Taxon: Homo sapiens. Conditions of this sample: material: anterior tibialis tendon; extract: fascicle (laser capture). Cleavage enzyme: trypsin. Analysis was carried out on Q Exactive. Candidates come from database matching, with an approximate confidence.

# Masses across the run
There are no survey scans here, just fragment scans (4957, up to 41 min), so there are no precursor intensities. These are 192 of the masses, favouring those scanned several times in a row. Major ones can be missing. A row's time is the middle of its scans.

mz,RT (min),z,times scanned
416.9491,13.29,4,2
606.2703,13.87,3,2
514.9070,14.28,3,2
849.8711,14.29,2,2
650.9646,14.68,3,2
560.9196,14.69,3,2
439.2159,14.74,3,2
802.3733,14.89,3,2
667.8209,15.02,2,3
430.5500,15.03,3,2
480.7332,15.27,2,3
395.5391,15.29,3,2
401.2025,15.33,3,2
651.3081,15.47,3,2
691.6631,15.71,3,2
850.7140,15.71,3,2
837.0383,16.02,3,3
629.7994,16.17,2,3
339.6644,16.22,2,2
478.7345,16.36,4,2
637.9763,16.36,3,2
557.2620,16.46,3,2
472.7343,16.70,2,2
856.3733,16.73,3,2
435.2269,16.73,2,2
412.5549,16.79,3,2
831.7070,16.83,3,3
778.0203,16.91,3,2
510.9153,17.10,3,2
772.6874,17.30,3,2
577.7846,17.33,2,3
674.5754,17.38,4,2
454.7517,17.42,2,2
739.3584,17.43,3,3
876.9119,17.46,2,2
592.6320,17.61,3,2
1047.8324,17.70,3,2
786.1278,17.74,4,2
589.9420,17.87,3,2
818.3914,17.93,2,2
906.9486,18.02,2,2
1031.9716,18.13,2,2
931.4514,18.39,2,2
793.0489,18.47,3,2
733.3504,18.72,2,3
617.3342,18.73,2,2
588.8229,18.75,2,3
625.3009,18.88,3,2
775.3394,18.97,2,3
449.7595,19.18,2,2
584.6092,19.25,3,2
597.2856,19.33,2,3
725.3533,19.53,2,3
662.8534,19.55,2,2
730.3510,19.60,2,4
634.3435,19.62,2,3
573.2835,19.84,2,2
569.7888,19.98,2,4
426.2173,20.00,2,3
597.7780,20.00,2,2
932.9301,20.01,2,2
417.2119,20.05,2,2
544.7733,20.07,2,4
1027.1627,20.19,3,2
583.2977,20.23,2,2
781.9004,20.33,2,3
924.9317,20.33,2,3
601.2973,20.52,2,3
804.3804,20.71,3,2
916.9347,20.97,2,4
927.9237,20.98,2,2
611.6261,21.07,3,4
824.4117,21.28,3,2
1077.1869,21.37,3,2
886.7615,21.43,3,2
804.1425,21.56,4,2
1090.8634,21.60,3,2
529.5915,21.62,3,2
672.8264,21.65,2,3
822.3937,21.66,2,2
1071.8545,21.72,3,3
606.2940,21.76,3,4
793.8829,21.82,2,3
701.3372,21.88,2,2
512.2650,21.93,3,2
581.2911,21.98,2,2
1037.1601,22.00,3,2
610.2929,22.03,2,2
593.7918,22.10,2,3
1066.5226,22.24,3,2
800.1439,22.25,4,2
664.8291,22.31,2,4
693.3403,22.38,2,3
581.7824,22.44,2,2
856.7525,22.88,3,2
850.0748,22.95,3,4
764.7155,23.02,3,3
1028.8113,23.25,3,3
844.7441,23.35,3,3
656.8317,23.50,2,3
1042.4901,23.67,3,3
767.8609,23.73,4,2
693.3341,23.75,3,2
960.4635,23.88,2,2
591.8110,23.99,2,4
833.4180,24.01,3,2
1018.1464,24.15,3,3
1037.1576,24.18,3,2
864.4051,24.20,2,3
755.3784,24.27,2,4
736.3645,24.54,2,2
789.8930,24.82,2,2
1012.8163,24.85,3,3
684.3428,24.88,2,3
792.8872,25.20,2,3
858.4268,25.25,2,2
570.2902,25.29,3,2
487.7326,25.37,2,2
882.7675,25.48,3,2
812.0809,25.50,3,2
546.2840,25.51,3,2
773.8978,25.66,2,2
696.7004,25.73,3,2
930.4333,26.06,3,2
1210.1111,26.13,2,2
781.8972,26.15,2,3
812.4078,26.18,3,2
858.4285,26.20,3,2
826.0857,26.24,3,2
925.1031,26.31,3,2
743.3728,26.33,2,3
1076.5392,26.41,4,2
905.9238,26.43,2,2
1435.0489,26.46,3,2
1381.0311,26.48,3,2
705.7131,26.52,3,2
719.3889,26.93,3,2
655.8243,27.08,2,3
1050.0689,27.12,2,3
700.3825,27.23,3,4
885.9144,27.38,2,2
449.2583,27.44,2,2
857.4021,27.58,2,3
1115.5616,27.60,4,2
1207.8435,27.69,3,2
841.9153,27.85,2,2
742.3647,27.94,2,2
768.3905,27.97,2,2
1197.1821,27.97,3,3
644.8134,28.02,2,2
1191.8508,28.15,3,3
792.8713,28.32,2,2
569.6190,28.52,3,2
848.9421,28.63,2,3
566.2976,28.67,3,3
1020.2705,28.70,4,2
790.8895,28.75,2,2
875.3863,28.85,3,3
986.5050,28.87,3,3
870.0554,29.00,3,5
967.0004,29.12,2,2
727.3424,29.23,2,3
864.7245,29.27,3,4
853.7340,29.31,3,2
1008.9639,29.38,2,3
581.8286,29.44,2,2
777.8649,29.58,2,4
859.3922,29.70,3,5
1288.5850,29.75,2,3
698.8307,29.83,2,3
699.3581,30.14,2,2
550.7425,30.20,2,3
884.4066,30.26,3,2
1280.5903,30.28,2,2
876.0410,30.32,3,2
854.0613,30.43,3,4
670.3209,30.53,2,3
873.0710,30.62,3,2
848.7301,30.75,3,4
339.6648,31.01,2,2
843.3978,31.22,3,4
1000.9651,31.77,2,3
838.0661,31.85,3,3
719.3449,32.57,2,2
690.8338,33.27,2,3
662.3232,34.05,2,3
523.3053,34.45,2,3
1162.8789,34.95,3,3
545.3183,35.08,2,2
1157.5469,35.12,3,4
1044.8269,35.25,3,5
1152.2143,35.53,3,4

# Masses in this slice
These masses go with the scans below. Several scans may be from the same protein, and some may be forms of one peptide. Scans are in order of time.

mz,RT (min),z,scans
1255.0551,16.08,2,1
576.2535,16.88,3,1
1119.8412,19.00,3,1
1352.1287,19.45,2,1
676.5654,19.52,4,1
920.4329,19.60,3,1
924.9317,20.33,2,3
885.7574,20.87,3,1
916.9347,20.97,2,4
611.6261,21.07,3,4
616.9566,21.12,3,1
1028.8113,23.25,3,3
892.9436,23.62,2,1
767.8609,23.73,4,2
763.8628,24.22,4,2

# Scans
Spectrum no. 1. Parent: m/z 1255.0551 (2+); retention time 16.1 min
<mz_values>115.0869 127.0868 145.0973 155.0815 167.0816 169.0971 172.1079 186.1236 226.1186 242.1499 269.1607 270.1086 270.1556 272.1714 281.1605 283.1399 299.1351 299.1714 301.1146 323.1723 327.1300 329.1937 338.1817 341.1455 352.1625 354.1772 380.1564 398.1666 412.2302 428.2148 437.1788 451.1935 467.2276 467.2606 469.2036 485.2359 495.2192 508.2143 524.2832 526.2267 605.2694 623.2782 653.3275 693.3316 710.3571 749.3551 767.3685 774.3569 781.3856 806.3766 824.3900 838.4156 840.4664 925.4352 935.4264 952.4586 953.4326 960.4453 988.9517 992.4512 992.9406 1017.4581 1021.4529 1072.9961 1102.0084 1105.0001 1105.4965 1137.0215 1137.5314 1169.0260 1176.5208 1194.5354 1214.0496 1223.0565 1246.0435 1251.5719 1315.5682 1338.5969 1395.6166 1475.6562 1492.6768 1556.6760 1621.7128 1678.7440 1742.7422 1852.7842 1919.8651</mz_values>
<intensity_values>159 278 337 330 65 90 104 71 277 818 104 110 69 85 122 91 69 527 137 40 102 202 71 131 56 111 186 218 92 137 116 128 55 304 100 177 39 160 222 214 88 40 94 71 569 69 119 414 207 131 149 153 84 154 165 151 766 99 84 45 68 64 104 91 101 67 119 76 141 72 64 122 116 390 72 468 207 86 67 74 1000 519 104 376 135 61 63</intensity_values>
Fragment assignments: 272.17 -> y2 +PR, 329.19 -> y3 +G, 774.36 -> y7, 1315.57 -> y13, 1556.68 -> y16 +PGS, 1742.74 -> y18 +GE, 992.45 -> y20^2+ +P(+15.99)K, 1105.00 -> y23^2+ +PAG, 1169.03 -> y25^2+ +AG, 301.11 -> b4, 398.17 -> b5 +P, 469.20 -> b6 +A, 526.23 -> b7 +G, 767.37 -> b9 +P(+15.99)K, 824.39 -> b10 +G, 953.43 -> b11 +E, 1194.54 -> b14 +PGS, 412.23 -> y4-CH4SO, 710.36 -> y7-CH4SO, 838.42 -> y9-CH4SO, 952.46 -> y10-CH4SO, 1251.57 -> y13-CH4SO, 1338.60 -> y14-CH4SO, 1395.62 -> y15-CH4SO, 1492.68 -> y16-CH4SO, 1621.71 -> y17-CH4SO, 1678.74 -> y18-CH4SO, 960.45 -> y20-CH4SO^2+, 1073.00 -> y23-CH4SO^2+, 380.16 -> b5-H2O, 451.19 -> b6-H2O, 508.21 -> b7-H2O, 749.36 -> b9-H2O, 806.38 -> b10-H2O, 935.43 -> b11-H2O, 1176.52 -> b14-H2O, 925.44 -> a11, 1223.06 -> p-CH4SO^2+, 1246.04 -> p-H2O^2+, 226.12 -> int AGP, 283.14 -> int GPAG, 299.14 -> int P(+15.99)GQ, 299.17 -> int GP(+15.99)K, 341.15 -> int DAGP, 428.21 -> int P(+15.99)KGE, 467.26 -> int PAGP(+15.99)K, 524.28 -> int PAGP(+15.99)KG, 1105.50 -> y23^2+ isotope
Rank 1: GDAGPAGP(+15.99)KGEPGSP(+15.99)GENGAP(+15.99)GQM(+15.99)GPR, probability 0.75
From: Collagen alpha-1(I) chain (COL1A1, P02452), if the peptide is right

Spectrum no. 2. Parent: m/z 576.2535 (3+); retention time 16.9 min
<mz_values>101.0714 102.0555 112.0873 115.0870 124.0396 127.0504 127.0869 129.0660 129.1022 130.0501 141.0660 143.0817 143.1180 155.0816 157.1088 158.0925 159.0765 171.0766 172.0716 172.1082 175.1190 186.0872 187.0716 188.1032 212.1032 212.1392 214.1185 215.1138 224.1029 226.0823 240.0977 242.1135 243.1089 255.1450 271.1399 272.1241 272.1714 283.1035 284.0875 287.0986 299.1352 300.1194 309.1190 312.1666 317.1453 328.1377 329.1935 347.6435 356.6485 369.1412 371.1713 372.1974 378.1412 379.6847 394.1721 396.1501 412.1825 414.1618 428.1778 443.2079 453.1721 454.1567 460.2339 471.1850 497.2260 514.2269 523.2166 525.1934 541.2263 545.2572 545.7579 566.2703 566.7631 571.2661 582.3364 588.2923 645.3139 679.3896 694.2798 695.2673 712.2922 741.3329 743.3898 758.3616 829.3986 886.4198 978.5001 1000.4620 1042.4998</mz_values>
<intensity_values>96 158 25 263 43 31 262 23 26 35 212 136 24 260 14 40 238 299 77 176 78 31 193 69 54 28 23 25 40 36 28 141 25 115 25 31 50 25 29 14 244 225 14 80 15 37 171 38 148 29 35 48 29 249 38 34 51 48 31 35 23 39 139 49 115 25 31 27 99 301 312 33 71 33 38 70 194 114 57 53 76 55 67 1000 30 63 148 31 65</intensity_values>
Fragment assignments: 175.12 -> y1 +R, 272.17 -> y2 +P, 329.19 -> y3 +G, 460.23 -> y4 +M, 588.29 -> y5 +Q, 645.31 -> y6 +G, 758.36 -> y7 +P(+15.99), 379.68 -> y7^2+, 829.40 -> y8 +A, 886.42 -> y9 +G, 1000.46 -> y10 +N, 187.07 -> b2 +GE, 428.18 -> b5 +PGS, 541.23 -> b6 +P(+15.99), 157.11 -> y1-H2O, 158.09 -> y1-NH3, 255.15 -> y2-NH3, 312.17 -> y3-NH3, 443.21 -> y4-NH3, 571.27 -> y5-NH3, 741.33 -> y7-NH3, 371.17 -> y7-NH3^2+, 523.22 -> b6-H2O, 159.08 -> a2, 224.10 -> int PGS-H2O, 242.11 -> int PGS, 243.11 -> int NGA, 299.14 -> int P(+15.99)GQ, 300.12 -> int P(+15.99)GE, 412.18 -> int PGSP(+15.99)G, 414.16 -> int P(+15.99)GEN, 471.19 -> int P(+15.99)GENG, 101.07 -> immonium Q, 102.06 -> immonium E, 112.09 -> immonium R-NH3
Rank 1: GEPGSP(+15.99)GENGAP(+15.99)GQMGPR, probability 0.65 or GEP(+15.99)GSPGENGAP(+15.99)GQMGPR, probability 0.10
From: Collagen alpha-1(I) chain (COL1A1, P02452), if the peptide is right

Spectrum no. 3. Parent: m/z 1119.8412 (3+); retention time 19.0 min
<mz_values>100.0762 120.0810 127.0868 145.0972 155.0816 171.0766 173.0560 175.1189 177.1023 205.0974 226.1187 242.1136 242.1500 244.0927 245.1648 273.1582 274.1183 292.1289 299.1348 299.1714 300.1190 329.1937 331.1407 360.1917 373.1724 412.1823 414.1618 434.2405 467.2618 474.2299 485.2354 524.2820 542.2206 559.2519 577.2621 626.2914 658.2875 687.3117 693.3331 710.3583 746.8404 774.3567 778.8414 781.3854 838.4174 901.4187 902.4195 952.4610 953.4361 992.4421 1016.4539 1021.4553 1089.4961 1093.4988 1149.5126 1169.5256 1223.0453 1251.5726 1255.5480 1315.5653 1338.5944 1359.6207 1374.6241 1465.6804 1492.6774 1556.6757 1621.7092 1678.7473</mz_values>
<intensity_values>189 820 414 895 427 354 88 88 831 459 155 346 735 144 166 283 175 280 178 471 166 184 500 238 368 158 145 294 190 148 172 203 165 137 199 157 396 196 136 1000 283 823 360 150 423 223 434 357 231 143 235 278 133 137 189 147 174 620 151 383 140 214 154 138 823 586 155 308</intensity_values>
Fragment assignments: no assignments
Rank 1: unknown

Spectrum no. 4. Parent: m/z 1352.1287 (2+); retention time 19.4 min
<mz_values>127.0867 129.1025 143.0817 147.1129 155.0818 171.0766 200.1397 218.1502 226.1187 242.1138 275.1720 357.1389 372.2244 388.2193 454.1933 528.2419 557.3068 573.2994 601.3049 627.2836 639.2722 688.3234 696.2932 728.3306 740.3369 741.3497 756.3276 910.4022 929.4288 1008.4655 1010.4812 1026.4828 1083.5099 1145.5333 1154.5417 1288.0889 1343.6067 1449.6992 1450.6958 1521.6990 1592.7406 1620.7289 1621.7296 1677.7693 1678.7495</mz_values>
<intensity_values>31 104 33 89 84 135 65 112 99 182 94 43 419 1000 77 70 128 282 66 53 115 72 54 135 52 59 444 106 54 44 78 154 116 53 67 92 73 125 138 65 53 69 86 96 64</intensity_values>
Fragment assignments: 147.11 -> y1 +K, 218.15 -> y2 +A, 275.17 -> y3 +G, 388.22 -> y4 +P(+15.99), 573.30 -> y6 +GQ, 688.32 -> y7 +D, 929.43 -> y10 +P(+15.99)GA, 1026.48 -> y11 +P, 1083.51 -> y12 +G, 1154.54 -> y13 +A, 1145.53 -> y25^2+, 1288.09 -> y28^2+ +P(+15.99)GD, 242.11 -> b3 +GAP(+15.99), 627.28 -> b7, 756.33 -> b8 +E, 910.40 -> b10 +PG, 1620.73 -> b18, 1677.77 -> b19 +G, 1008.47 -> b23^2+, 129.10 -> y1-H2O, 200.14 -> y2-H2O, 741.35 -> y8-H2O, 728.33 -> a8, 1592.74 -> a18, 1343.61 -> p-NH3^2+, 127.09 -> int PG-CO, 143.08 -> int P(+15.99)G-CO, 155.08 -> int PG, 171.08 -> int P(+15.99)G, 226.12 -> int GPA, 357.14 -> int AP(+15.99)GD, 454.19 -> int PP(+15.99)GAD, 1621.73 -> b18 isotope
Rank 1: GAP(+15.99)GDRGEPGPP(+15.99)GPAGFAGPP(+15.99)GADGQP(+15.99)GAK, probability 0.65
From: Collagen alpha-1(I) chain (COL1A1, P02452), if the peptide is right

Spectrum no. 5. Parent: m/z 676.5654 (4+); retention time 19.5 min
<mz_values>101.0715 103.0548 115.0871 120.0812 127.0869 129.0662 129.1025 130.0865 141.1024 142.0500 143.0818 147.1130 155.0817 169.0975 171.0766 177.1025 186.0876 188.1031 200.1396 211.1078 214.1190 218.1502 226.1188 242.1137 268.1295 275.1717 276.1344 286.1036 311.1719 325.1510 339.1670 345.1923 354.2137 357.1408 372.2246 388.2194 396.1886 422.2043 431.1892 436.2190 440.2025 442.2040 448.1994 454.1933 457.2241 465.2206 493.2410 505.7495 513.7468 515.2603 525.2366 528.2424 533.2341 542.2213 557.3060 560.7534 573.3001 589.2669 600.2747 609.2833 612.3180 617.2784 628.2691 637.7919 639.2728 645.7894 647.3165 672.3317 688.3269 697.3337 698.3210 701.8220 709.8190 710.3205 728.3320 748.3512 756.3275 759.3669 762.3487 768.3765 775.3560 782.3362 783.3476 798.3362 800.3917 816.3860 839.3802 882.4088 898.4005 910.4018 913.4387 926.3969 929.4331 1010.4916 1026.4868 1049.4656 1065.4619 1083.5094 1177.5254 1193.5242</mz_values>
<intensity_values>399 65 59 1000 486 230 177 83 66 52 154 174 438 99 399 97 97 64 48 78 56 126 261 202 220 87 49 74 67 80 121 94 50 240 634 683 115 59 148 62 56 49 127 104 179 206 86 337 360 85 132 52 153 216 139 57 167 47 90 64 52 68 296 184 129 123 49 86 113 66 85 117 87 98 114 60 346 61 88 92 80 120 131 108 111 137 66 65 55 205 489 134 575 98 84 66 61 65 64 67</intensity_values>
Fragment assignments: 147.11 -> y1 +K, 218.15 -> y2 +A, 275.17 -> y3 +G, 388.22 -> y4 +P(+15.99), 573.30 -> y6 +GQ, 688.33 -> y7 +D, 759.37 -> y8 +A, 816.39 -> y9 +G, 929.43 -> y10 +P(+15.99), 465.22 -> y10^2+, 1026.49 -> y11 +P, 513.75 -> y11^2+, 1083.51 -> y12 +G, 129.07 -> b2 +GA, 242.11 -> b3 +P(+15.99), 756.33 -> b8, 926.40 -> b10 +P(+15.99)G, 560.75 -> b12^2+ +PP, 1177.53 -> b13 +G, 589.27 -> b13^2+, 637.79 -> b14^2+ +P, 701.82 -> b16^2+ +AG, 775.36 -> b17^2+ +F, 839.38 -> b19^2+ +AG, 129.10 -> y1-H2O, 130.09 -> y1-NH3, 200.14 -> y2-H2O, 101.07 -> a2, 214.12 -> a3, 728.33 -> a8, 898.40 -> a10, 226.12 -> int GPA, 268.13 -> int P(+15.99)GP, 276.13 -> int AGF, 286.10 -> int P(+15.99)GD, 325.15 -> int GPP(+15.99)G, 339.17 -> int AGPP(+15.99), 357.14 -> int AP(+15.99)GD, 422.20 -> int P(+15.99)GPPG, 442.20 -> int P(+15.99)GDR, 454.19 -> int PP(+15.99)GAD, 542.22 -> int P(+15.99)GADGQ, 628.27 -> int P(+15.99)GDRGE, 120.08 -> immonium F
Rank 1: GAP(+15.99)GDRGEP(+15.99)GPPGPAGFAGPP(+15.99)GADGQP(+15.99)GAK, probability 0.30 or GAP(+15.99)GDRGEPGPP(+15.99)GPAGFAGPP(+15.99)GADGQP(+15.99)GAK, probability 0.30
From: Collagen alpha-1(I) chain (COL1A1, P02452), if the peptide is right

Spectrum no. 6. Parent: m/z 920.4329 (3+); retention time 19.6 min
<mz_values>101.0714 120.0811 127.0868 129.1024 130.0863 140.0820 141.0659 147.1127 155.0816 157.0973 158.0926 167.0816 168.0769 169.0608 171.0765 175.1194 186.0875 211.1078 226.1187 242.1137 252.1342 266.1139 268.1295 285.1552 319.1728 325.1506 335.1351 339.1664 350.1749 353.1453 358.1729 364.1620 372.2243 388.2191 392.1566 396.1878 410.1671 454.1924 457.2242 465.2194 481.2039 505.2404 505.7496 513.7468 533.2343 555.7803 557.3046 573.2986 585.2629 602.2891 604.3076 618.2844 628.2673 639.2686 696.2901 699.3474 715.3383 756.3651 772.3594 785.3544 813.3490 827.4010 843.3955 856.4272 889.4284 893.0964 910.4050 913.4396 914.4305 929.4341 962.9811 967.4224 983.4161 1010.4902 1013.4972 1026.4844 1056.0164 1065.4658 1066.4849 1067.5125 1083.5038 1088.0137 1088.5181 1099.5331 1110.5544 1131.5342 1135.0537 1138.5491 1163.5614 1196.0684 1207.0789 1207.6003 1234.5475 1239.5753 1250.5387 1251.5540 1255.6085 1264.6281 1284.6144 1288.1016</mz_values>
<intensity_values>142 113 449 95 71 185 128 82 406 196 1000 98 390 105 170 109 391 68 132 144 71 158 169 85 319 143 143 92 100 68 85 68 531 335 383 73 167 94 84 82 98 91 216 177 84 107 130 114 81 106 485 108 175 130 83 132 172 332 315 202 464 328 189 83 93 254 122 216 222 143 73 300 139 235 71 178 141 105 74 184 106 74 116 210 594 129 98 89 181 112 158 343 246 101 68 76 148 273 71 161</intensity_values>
Fragment assignments: 175.12 -> y1 +R, 319.17 -> y3 +SG, 505.24 -> y5 +GE, 618.28 -> y6 +P(+15.99), 715.34 -> y7 +P, 358.17 -> y7^2+, 772.36 -> y8 +G, 843.40 -> y9 +A, 1013.50 -> y11 +GL, 1110.55 -> y12 +P, 555.78 -> y12^2+, 1207.60 -> y13 +P, 604.31 -> y13^2+, 1264.63 -> y14 +G, 1088.01 -> y23^2+, 1131.53 -> y24^2+ +S, 186.09 -> b2 +QG, 585.26 -> b7, 1056.02 -> y23-CH4SO^2+, 1099.53 -> y24-CH4SO^2+, 168.08 -> b2-H2O, 169.06 -> b2-NH3, 266.11 -> b3-NH3, 353.15 -> b4-NH3, 410.17 -> b5-NH3, 481.20 -> b6-NH3, 910.41 -> b10-NH3, 967.42 -> b11-NH3, 1234.55 -> b14-NH3, 101.07 -> a1, 158.09 -> a2, 914.43 -> p-H2O^3+, 226.12 -> int AGP, 242.11 -> int GPS, 252.13 -> int GPP, 268.13 -> int GPP(+15.99), 325.15 -> int GPP(+15.99)G, 339.17 -> int AGPP(+15.99), 1088.52 -> y23^2+ isotope
Rank 1: QGPSGASGERGPP(+15.99)GPM(+15.99)GPPGLAGPP(+15.99)GESGR, probability 0.30 or QGPSGASGERGPP(+15.99)GP(+15.99)MGPPGLAGPP(+15.99)GESGR, probability 0.20 or QGPSGASGERGP(+15.99)P(+15.99)GPMGPPGLAGPP(+15.99)GESGR, probability 0.10
From: Collagen alpha-1(I) chain (COL1A1, P02452), if the peptide is right

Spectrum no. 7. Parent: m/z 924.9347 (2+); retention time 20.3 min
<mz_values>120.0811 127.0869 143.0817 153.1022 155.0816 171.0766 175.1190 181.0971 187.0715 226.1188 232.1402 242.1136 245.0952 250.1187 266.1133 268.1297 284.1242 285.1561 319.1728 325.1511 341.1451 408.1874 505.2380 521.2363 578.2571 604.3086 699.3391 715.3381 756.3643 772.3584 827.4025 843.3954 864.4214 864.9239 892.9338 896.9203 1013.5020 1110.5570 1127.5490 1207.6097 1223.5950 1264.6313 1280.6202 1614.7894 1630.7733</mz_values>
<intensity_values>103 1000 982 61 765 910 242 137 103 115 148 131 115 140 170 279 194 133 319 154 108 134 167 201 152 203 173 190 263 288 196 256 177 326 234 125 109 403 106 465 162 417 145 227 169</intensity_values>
Fragment assignments: 175.12 -> y1 +R, 232.14 -> y2 +G, 319.17 -> y3 +S, 505.24 -> y5 +GE, 715.34 -> y7 +PP(+15.99), 772.36 -> y8 +G, 843.40 -> y9 +A, 1013.50 -> y11 +GL, 1110.56 -> y12 +P, 1207.61 -> y13 +P, 604.31 -> y13^2+, 1264.63 -> y14 +G, 171.08 -> b2 +GP(+15.99), 284.12 -> b3 +P(+15.99), 341.15 -> b4 +G, 1614.79 -> y18-CH4SO, 266.11 -> b3-H2O, 521.24 -> b6-CH4SO, 578.26 -> b7-CH4SO, 1280.62 -> b15-CH4SO, 143.08 -> a2, 892.93 -> p-CH4SO^2+, 127.09 -> int GP-CO, 155.08 -> int GP, 187.07 -> int GE, 226.12 -> int AGP, 245.10 -> int PM(+15.99), 268.13 -> int P(+15.99)GP, 325.15 -> int GPP(+15.99)G
Rank 1: GP(+15.99)P(+15.99)GPM(+15.99)GPPGLAGPP(+15.99)GESGR, probability 0.30 or GP(+15.99)P(+15.99)GP(+15.99)MGPPGLAGPP(+15.99)GESGR, probability 0.20 or GPP(+15.99)GP(+15.99)M(+15.99)GPPGLAGPP(+15.99)GESGR, probability 0.15
From: Collagen alpha-1(I) chain (COL1A1, P02452), if the peptide is right

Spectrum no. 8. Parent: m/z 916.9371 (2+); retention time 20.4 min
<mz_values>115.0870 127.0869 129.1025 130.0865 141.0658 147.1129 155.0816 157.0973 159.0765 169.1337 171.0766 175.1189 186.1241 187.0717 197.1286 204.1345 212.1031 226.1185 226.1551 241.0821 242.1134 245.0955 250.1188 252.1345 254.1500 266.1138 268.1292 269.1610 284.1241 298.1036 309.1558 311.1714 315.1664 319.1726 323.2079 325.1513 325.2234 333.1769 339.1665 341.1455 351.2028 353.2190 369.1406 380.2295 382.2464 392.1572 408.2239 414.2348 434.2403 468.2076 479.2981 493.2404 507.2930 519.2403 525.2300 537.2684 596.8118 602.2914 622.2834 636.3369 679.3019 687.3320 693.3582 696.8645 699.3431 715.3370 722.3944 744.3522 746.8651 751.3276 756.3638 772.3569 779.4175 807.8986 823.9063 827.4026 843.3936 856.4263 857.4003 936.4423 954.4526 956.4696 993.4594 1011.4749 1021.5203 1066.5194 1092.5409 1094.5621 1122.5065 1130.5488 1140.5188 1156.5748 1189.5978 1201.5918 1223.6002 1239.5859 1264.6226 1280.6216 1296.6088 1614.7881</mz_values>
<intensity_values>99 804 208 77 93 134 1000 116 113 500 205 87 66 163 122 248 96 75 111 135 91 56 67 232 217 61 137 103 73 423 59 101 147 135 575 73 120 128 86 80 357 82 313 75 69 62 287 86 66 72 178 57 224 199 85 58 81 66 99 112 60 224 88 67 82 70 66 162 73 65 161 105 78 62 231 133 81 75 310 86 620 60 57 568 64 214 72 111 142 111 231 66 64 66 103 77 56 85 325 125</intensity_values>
Fragment assignments: 175.12 -> y1 +R, 319.17 -> y3 +SG, 602.29 -> y6 +PGE, 699.34 -> y7 +P, 756.36 -> y8 +G, 827.40 -> y9 +A, 1264.62 -> y14, 746.87 -> y16^2+ +PM, 171.08 -> b2 +GP(+15.99), 284.12 -> b3 +P(+15.99), 341.15 -> b4 +G, 1092.54 -> y12-H2O, 1189.60 -> y13-H2O, 266.11 -> b3-H2O
Rank 1: GP(+15.99)P(+15.99)GPMGPP(+15.99)GLAGPPGESGR, probability 0.30 or GPP(+15.99)GPMGP(+15.99)P(+15.99)GLAGPPGESGR, probability 0.15 or GPP(+15.99)GPM(+15.99)GPP(+15.99)GLAGPPGESGR, probability 0.10 or GP(+15.99)P(+15.99)GPMGP(+15.99)PGLAGPPGESGR, probability 0.10
From: Collagen alpha-1(I) chain (COL1A1, P02452), if the peptide is right

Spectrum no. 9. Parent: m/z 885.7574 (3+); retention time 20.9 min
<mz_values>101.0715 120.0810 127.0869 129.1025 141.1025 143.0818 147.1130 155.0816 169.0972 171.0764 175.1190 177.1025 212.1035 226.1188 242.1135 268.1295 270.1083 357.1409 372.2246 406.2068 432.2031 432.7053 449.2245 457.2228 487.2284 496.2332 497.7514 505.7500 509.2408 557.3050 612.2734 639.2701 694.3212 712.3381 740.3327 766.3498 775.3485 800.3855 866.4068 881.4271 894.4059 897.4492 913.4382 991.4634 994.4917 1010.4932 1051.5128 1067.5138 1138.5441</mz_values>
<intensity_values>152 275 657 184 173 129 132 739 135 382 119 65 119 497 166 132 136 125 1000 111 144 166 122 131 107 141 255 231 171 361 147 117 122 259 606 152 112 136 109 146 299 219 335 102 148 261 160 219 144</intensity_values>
Fragment assignments: 147.11 -> y1 +K, 372.22 -> y4 +PGA, 557.31 -> y6 +GQ, 800.39 -> y9 +GAD, 913.44 -> y10 +P(+15.99), 457.22 -> y10^2+, 1010.49 -> y11 +P, 505.75 -> y11^2+, 1067.51 -> y12 +G, 1138.54 -> y13 +A, 881.43 -> y20^2+, 226.12 -> b3 +GAP, 740.33 -> b8, 894.41 -> b10 +PG, 991.46 -> b11 +P, 496.23 -> b11^2+, 129.10 -> y1-H2O, 487.23 -> b11-H2O^2+, 101.07 -> a2, 712.34 -> a8, 866.41 -> a10, 127.09 -> int PG-CO, 141.10 -> int AP-CO, 143.08 -> int P(+15.99)G-CO, 155.08 -> int PG, 169.10 -> int AP, 171.08 -> int P(+15.99)G, 242.11 -> int P(+15.99)GA, 268.13 -> int GPP(+15.99), 270.11 -> int PGD, 357.14 -> int P(+15.99)GAD, 406.21 -> int PGPPG, 612.27 -> int PGDRGE, 120.08 -> immonium F
Rank 1: GAPGDRGEPGPPGPAGFAGPP(+15.99)GADGQPGAK, probability 0.35
From: Collagen alpha-1(I) chain (COL1A1, P02452), if the peptide is right

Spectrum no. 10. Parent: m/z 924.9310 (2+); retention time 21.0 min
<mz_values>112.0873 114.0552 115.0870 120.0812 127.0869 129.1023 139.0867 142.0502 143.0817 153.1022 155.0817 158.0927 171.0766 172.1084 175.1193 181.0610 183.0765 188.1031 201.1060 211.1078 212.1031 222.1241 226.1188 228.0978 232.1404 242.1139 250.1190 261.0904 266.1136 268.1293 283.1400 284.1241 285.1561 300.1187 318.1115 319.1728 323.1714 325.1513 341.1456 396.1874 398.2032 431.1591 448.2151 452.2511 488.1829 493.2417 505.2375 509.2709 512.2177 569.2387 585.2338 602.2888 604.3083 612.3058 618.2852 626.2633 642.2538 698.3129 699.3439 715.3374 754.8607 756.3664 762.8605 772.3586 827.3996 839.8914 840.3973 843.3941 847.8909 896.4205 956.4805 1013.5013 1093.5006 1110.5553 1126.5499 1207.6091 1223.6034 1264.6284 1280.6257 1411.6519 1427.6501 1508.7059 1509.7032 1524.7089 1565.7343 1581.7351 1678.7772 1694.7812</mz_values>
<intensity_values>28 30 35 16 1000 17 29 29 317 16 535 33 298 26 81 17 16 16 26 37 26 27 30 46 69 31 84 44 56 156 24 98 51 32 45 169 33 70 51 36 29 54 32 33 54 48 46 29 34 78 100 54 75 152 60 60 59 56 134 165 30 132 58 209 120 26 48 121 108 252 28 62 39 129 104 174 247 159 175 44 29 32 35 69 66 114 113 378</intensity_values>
Fragment assignments: 175.12 -> y1 +R, 232.14 -> y2 +G, 319.17 -> y3 +S, 448.22 -> y4 +E, 505.24 -> y5 +G, 618.29 -> y6 +P(+15.99), 715.34 -> y7 +P, 772.36 -> y8 +G, 843.39 -> y9 +A, 956.48 -> y10 +L, 1013.50 -> y11 +G, 1126.55 -> y12 +P(+15.99), 1223.60 -> y13 +P, 612.31 -> y13^2+, 1280.63 -> y14 +G, 1524.71 -> y16 +P(+15.99)M, 762.86 -> y16^2+, 1581.74 -> y17 +G, 1694.78 -> y18 +P(+15.99), 847.89 -> y18^2+, 896.42 -> y19^2+ +P, 155.08 -> b2 +GP, 268.13 -> b3 +P(+15.99), 325.15 -> b4 +G, 569.24 -> b6 +P(+15.99)M, 626.26 -> b7 +G, 158.09 -> y1-NH3, 698.31 -> y7-NH3, 250.12 -> b3-H2O, 127.09 -> a2, 143.08 -> int P(+15.99)G-CO, 171.08 -> int P(+15.99)G, 211.11 -> int PP(+15.99), 226.12 -> int AGP, 284.12 -> int P(+15.99)GP(+15.99), 300.12 -> int P(+15.99)GE, 452.25 -> int PP(+15.99)GLA, 509.27 -> int PP(+15.99)GLAG, 512.22 -> int PP(+15.99)GP(+15.99)M, 112.09 -> immonium R-NH3
Rank 1: GPP(+15.99)GP(+15.99)MGPP(+15.99)GLAGPP(+15.99)GESGR, probability 0.30 or GPP(+15.99)GPM(+15.99)GPP(+15.99)GLAGPP(+15.99)GESGR, probability 0.25
From: Collagen alpha-1(I) chain (COL1A1, P02452), if the peptide is right

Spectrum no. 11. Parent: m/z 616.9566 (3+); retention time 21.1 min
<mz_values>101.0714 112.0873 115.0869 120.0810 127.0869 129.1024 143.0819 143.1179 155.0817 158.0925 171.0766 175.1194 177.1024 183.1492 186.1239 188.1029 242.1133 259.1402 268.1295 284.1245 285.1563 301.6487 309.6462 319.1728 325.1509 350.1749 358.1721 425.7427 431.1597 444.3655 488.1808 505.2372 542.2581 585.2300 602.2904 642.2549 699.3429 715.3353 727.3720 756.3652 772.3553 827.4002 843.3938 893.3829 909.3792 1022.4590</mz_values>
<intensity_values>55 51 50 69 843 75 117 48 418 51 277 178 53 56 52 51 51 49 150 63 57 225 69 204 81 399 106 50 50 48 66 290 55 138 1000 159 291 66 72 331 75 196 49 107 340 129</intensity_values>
Fragment assignments: 175.12 -> y1 +R, 319.17 -> y3 +SG, 505.24 -> y5 +GE, 602.29 -> y6 +P, 301.65 -> y6^2+, 699.34 -> y7 +P, 350.17 -> y7^2+, 756.37 -> y8 +G, 827.40 -> y9 +A, 155.08 -> b2 +GP, 268.13 -> b3 +P(+15.99), 325.15 -> b4 +G, 585.23 -> b6 +P(+15.99)M(+15.99), 642.25 -> b7 +G, 909.38 -> b10 +PP(+15.99)G, 1022.46 -> b11 +L, 158.09 -> y1-NH3, 127.09 -> a2, 143.08 -> int P(+15.99)G-CO, 171.08 -> int P(+15.99)G, 284.12 -> int P(+15.99)GP(+15.99), 431.16 -> int P(+15.99)GP(+15.99)M(+15.99), 488.18 -> int P(+15.99)GP(+15.99)M(+15.99)G, 112.09 -> immonium R-NH3
Rank 1: GPP(+15.99)GP(+15.99)M(+15.99)GPP(+15.99)GLAGPPGESGR, probability 0.40 or GP(+15.99)P(+15.99)GPM(+15.99)GPP(+15.99)GLAGPPGESGR, probability 0.15 or GP(+15.99)P(+15.99)GP(+15.99)MGPP(+15.99)GLAGPPGESGR, probability 0.10
From: Collagen alpha-1(I) chain (COL1A1, P02452), if the peptide is right

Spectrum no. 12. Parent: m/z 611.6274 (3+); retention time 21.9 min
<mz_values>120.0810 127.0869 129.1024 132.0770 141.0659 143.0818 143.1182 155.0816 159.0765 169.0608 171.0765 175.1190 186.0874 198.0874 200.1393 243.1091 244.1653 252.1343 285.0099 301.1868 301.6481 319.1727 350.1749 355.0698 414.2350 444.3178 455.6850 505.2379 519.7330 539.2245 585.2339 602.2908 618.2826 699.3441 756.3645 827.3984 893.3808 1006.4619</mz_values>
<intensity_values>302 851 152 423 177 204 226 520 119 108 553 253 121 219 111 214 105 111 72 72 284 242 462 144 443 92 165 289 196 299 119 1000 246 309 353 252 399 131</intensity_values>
Fragment assignments: 175.12 -> y1 +R, 319.17 -> y3 +SG, 505.24 -> y5 +GE, 602.29 -> y6 +P, 301.65 -> y6^2+, 699.34 -> y7 +P, 350.17 -> y7^2+, 756.36 -> y8 +G, 827.40 -> y9 +A, 155.08 -> b2 +GP, 893.38 -> b10, 1006.46 -> b11 +L, 127.09 -> a2, 143.08 -> int P(+15.99)G-CO, 171.08 -> int P(+15.99)G, 252.13 -> int GPP
Rank 1: GPP(+15.99)GPM(+15.99)GPP(+15.99)GLAGPPGESGR, probability 0.10 or GP(+15.99)P(+15.99)GPMGPP(+15.99)GLAGPPGESGR, probability 0.10 or GPP(+15.99)GPMGP(+15.99)P(+15.99)GLAGPPGESGR, probability 0.10 or GPP(+15.99)GP(+15.99)MGPP(+15.99)GLAGPPGESGR, probability 0.10
From: Collagen alpha-1(I) chain (COL1A1, P02452), if the peptide is right

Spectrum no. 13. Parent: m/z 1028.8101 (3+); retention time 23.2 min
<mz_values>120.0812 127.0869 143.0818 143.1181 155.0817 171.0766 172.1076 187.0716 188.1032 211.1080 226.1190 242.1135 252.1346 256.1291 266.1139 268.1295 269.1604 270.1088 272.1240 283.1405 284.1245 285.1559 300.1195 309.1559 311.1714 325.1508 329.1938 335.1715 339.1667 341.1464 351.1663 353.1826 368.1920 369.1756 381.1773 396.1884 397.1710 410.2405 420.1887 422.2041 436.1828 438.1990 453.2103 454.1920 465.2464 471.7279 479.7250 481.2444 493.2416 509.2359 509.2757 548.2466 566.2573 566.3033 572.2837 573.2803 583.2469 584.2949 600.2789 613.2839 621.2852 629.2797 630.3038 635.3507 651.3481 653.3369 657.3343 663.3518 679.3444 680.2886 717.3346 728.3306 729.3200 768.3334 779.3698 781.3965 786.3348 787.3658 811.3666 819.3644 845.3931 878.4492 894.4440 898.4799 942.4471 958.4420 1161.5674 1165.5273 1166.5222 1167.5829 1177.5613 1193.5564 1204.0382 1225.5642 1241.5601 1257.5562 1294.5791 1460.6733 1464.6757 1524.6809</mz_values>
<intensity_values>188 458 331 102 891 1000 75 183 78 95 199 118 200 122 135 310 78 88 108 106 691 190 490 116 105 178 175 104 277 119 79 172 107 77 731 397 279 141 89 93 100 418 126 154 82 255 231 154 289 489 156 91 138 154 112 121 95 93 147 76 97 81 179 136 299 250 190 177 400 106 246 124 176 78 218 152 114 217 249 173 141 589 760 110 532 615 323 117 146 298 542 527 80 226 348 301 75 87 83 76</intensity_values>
Fragment assignments: 329.19 -> y3 +GPR, 573.28 -> y5 +PM(+15.99), 630.30 -> y6 +G, 717.33 -> y7 +S, 845.39 -> y9 +GA, 958.44 -> y10 +P(+15.99), 479.73 -> y10^2+, 1241.56 -> y13 +PGE, 621.29 -> y13^2+, 1524.68 -> y16 +PGE, 819.36 -> y17^2+ +P(+15.99), 679.34 -> b8, 566.30 -> y6-CH4SO, 613.28 -> y6-NH3, 653.34 -> y7-CH4SO, 781.40 -> y9-CH4SO, 894.44 -> y10-CH4SO, 1177.56 -> y13-CH4SO, 1460.67 -> y16-CH4SO, 787.37 -> y17-CH4SO^2+, 143.12 -> a2, 651.35 -> a8, 120.08 -> immonium F
Rank 1: GLP(+15.99)GPP(+15.99)GAPGPQGFQGP(+15.99)PGEPGEP(+15.99)GASGPM(+15.99)GPR, probability 0.15 or GLP(+15.99)GP(+15.99)PGAP(+15.99)GPQGFQGPPGEPGEP(+15.99)GASGPM(+15.99)GPR, probability 0.10
From: Collagen alpha-1(I) chain (COL1A1, P02452), if the peptide is right

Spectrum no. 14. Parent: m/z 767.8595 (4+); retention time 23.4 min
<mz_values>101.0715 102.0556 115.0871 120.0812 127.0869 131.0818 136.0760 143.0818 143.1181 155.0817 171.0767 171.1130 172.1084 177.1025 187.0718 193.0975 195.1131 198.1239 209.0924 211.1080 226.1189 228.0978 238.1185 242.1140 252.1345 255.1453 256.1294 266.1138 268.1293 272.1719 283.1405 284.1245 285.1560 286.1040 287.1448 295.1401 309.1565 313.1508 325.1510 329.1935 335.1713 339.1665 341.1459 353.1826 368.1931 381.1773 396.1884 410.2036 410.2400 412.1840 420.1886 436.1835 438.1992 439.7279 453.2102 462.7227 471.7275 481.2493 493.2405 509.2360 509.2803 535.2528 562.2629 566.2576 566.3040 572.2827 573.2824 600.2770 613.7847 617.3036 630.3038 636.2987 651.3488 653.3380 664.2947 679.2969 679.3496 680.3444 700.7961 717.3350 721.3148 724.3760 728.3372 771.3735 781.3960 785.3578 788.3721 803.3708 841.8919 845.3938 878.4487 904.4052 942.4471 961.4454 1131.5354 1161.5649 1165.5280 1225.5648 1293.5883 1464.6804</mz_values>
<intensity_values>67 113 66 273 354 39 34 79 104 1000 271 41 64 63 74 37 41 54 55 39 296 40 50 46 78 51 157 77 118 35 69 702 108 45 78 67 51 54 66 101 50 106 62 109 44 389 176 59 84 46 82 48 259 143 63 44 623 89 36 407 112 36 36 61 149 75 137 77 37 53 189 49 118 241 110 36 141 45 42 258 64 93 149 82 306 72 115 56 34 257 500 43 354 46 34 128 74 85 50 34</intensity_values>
Fragment assignments: 272.17 -> y2 +PR, 329.19 -> y3 +G, 573.28 -> y5 +PM(+15.99), 287.14 -> y5^2+, 630.30 -> y6 +G, 717.34 -> y7 +S, 788.37 -> y8 +A, 845.39 -> y9 +G, 942.45 -> y10 +P, 471.73 -> y10^2+, 1225.56 -> y13 +PGE, 803.37 -> y17^2+, 171.11 -> b2 +GL, 1131.54 -> b13, 255.15 -> y2-NH3, 509.28 -> y5-CH4SO, 566.30 -> y6-CH4SO, 653.34 -> y7-CH4SO, 724.38 -> y8-CH4SO, 781.40 -> y9-CH4SO, 878.45 -> y10-CH4SO, 439.73 -> y10-CH4SO^2+, 462.72 -> y10-H2O^2+, 1161.56 -> y13-CH4SO, 771.37 -> y17-CH4SO^2+, 143.12 -> a2, 226.12 -> int PGA, 242.11 -> int P(+15.99)GA, 252.13 -> int GPP, 266.11 -> int PGE-H2O, 268.13 -> int P(+15.99)GP, 283.14 -> int GPQ, 284.12 -> int PGE, 309.16 -> int GPPG, 313.15 -> int PGAS, 325.15 -> int GPP(+15.99)G, 339.17 -> int PP(+15.99)GA, 341.15 -> int GEPG, 381.18 -> int P(+15.99)GPP(+15.99), 396.19 -> int P(+15.99)GPQ, 412.18 -> int P(+15.99)GAP(+15.99)G, 438.20 -> int P(+15.99)GPP(+15.99)G, 453.21 -> int P(+15.99)GPQG, 509.24 -> int P(+15.99)GPP(+15.99)GA, 535.25 -> int PPGEPG, 600.28 -> int P(+15.99)GPQGF, 101.07 -> immonium Q, 102.06 -> immonium E, 120.08 -> immonium F
Rank 1: GLP(+15.99)GPP(+15.99)GAP(+15.99)GPQGFQGPPGEPGEPGASGPM(+15.99)GPR, probability 0.20 or GLP(+15.99)GPP(+15.99)GAP(+15.99)GPQGFQGPPGEPGEPGASGP(+15.99)MGPR, probability 0.15
From: Collagen alpha-1(I) chain (COL1A1, P02452), if the peptide is right

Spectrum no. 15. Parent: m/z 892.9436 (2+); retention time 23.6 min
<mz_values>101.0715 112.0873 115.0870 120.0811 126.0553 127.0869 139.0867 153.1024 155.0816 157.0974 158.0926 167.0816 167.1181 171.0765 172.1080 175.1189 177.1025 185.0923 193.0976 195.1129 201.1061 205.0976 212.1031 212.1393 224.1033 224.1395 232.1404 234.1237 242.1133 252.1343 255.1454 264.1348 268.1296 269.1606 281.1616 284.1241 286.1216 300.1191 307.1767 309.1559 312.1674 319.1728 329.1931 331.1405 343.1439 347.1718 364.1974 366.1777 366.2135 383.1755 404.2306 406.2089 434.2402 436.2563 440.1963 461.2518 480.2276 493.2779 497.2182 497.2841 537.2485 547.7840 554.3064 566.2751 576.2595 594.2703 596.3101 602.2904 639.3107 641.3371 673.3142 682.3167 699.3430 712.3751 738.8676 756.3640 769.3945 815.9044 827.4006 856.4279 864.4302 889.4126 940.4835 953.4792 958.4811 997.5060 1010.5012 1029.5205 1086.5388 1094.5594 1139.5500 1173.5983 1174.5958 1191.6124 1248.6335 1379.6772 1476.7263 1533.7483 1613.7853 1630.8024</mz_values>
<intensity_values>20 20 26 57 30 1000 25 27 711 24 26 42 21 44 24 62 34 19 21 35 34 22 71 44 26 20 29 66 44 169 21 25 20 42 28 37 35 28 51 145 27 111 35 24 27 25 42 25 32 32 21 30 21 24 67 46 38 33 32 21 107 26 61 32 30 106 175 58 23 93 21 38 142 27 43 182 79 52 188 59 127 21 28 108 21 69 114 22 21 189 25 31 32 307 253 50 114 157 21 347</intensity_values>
Fragment assignments: 175.12 -> y1 +R, 232.14 -> y2 +G, 319.17 -> y3 +S, 602.29 -> y6 +PGE, 699.34 -> y7 +P, 756.36 -> y8 +G, 827.40 -> y9 +A, 940.48 -> y10 +L, 997.51 -> y11 +G, 1094.56 -> y12 +P, 547.78 -> y12^2+, 1191.61 -> y13 +P, 596.31 -> y13^2+, 1248.63 -> y14 +G, 1379.68 -> y15 +M, 1476.73 -> y16 +P, 738.87 -> y16^2+, 1533.75 -> y17 +G, 1630.80 -> y18 +P, 815.90 -> y18^2+, 864.43 -> y19^2+ +P, 155.08 -> b2 +GP, 252.13 -> b3 +P, 309.16 -> b4 +G, 406.21 -> b5 +P, 537.25 -> b6 +M, 594.27 -> b7 +G, 958.48 -> b11, 1029.52 -> b12 +A, 1086.54 -> b13 +G, 158.09 -> y1-NH3, 682.32 -> y7-NH3, 1173.60 -> y13-H2O, 1174.60 -> y13-NH3, 1613.79 -> y18-NH3, 234.12 -> b3-H2O, 576.26 -> b7-H2O, 673.31 -> b8-H2O, 127.09 -> a2, 224.14 -> a3, 281.16 -> a4, 566.28 -> a7, 167.12 -> int PP-CO, 195.11 -> int PP, 284.12 -> int PGE, 286.12 -> int GPM, 343.14 -> int GPMG, 383.18 -> int PGPM, 436.26 -> int PPGLA, 440.20 -> int PGPMG, 480.23 -> int PPGPM, 493.28 -> int PPGLAG, 112.09 -> immonium R-NH3
Rank 1: GPPGPMGPPGLAGPPGESGR, probability 0.50 or GPPGPMGPPGIAGPPGESGR, probability 0.50
From: Collagen alpha-1(I) chain (COL1A1, P02452)

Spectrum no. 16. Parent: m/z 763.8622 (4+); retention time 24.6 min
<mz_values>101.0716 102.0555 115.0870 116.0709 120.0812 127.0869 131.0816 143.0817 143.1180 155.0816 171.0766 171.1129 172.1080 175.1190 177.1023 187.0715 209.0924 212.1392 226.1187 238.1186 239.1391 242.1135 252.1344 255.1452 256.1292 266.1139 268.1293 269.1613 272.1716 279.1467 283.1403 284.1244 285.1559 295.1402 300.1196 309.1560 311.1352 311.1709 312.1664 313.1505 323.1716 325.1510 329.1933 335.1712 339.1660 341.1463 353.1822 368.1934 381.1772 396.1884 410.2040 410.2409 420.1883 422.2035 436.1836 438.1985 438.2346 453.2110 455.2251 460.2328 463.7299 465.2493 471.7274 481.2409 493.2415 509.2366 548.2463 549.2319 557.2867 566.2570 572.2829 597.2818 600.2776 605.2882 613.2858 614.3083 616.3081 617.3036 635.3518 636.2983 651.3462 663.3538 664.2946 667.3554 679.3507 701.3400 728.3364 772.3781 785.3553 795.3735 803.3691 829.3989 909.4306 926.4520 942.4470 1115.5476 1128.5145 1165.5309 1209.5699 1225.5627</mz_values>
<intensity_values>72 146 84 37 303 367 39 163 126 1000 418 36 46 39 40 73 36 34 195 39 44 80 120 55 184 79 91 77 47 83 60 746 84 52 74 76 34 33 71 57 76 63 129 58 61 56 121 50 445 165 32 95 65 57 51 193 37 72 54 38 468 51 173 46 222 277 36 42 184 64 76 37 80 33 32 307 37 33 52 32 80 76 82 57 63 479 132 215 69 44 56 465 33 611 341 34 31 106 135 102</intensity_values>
Fragment assignments: 175.12 -> y1 +R, 272.17 -> y2 +P, 329.19 -> y3 +G, 460.23 -> y4 +M, 557.29 -> y5 +P, 279.15 -> y5^2+, 614.31 -> y6 +G, 701.34 -> y7 +S, 772.38 -> y8 +A, 829.40 -> y9 +G, 926.45 -> y10 +P, 463.73 -> y10^2+, 1209.57 -> y13 +PGE, 605.29 -> y13^2+, 803.37 -> y17^2+, 171.11 -> b2 +GL, 438.23 -> b5 +P(+15.99)GP, 1115.55 -> b13, 255.15 -> y2-NH3, 312.17 -> y3-NH3, 597.28 -> y6-NH3, 909.43 -> y10-NH3, 548.25 -> y12-NH3^2+, 323.17 -> b4-H2O, 143.12 -> a2, 410.24 -> a5, 226.12 -> int PGA, 242.11 -> int GAP(+15.99), 252.13 -> int GPP, 266.11 -> int GEP-H2O, 268.13 -> int P(+15.99)GP, 283.14 -> int GPQ, 284.12 -> int GEP, 300.12 -> int P(+15.99)GE, 309.16 -> int GPPG, 313.15 -> int PGAS, 325.15 -> int GPP(+15.99)G, 339.17 -> int PGAP(+15.99), 341.15 -> int GEPG, 381.18 -> int PGEP, 396.19 -> int P(+15.99)GPQ, 422.20 -> int P(+15.99)GPPG, 438.20 -> int PGEPG, 453.21 -> int P(+15.99)GPQG, 493.24 -> int P(+15.99)GPPGA, 509.24 -> int PGEPGA, 600.28 -> int P(+15.99)GPQGF, 101.07 -> immonium Q, 102.06 -> immonium E, 120.08 -> immonium F
Rank 1: GLP(+15.99)GPPGAP(+15.99)GPQGFQGPP(+15.99)GEPGEPGASGPMGPR, probability 0.40 or GLP(+15.99)GPPGAP(+15.99)GPQGFQGPPGEP(+15.99)GEPGASGPMGPR, probability 0.20
From: Collagen alpha-1(I) chain (COL1A1, P02452), if the peptide is right

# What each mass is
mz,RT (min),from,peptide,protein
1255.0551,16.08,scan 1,GDAGPAGP(+15.99)KGEPGSP(+15.99)GENGAP(+15.99)GQM(+15.99)GPR (uncertain),"COL1A1, if the peptide is right"
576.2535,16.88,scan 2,GEPGSP(+15.99)GENGAP(+15.99)GQMGPR (uncertain),"COL1A1, if the peptide is right"
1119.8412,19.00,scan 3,unknown,-
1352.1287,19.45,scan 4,GAP(+15.99)GDRGEPGPP(+15.99)GPAGFAGPP(+15.99)GADGQP(+15.99)GAK (uncertain),"COL1A1, if the peptide is right"
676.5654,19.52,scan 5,GAP(+15.99)GDRGEP(+15.99)GPPGPAGFAGPP(+15.99)GADGQP(+15.99)GAK (only a guess),"COL1A1, if the peptide is right"
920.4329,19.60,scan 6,QGPSGASGERGPP(+15.99)GPM(+15.99)GPPGLAGPP(+15.99)GESGR (only a guess),"COL1A1, if the peptide is right"
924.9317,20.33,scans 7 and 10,GPP(+15.99)GP(+15.99)MGPP(+15.99)GLAGPP(+15.99)GESGR (only a guess),"COL1A1, if the peptide is right"
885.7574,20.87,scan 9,GAPGDRGEPGPPGPAGFAGPP(+15.99)GADGQPGAK (only a guess),"COL1A1, if the peptide is right"
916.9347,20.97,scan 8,GP(+15.99)P(+15.99)GPMGPP(+15.99)GLAGPPGESGR (only a guess),"COL1A1, if the peptide is right"
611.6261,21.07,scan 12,GPP(+15.99)GPM(+15.99)GPP(+15.99)GLAGPPGESGR (only a guess),"COL1A1, if the peptide is right"
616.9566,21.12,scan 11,GPP(+15.99)GP(+15.99)M(+15.99)GPP(+15.99)GLAGPPGESGR (only a guess),"COL1A1, if the peptide is right"
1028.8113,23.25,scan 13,GLP(+15.99)GPP(+15.99)GAPGPQGFQGP(+15.99)PGEPGEP(+15.99)GASGPM(+15.99)GPR (only a guess),"COL1A1, if the peptide is right"
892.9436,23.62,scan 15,GPPGPMGPPGLAGPPGESGR (I or L uncertain),COL1A1
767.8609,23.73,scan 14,GLP(+15.99)GPP(+15.99)GAP(+15.99)GPQGFQGPPGEPGEPGASGPM(+15.99)GPR (only a guess),"COL1A1, if the peptide is right"
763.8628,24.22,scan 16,GLP(+15.99)GPPGAP(+15.99)GPQGFQGPP(+15.99)GEPGEPGASGPMGPR (only a guess),"COL1A1, if the peptide is right"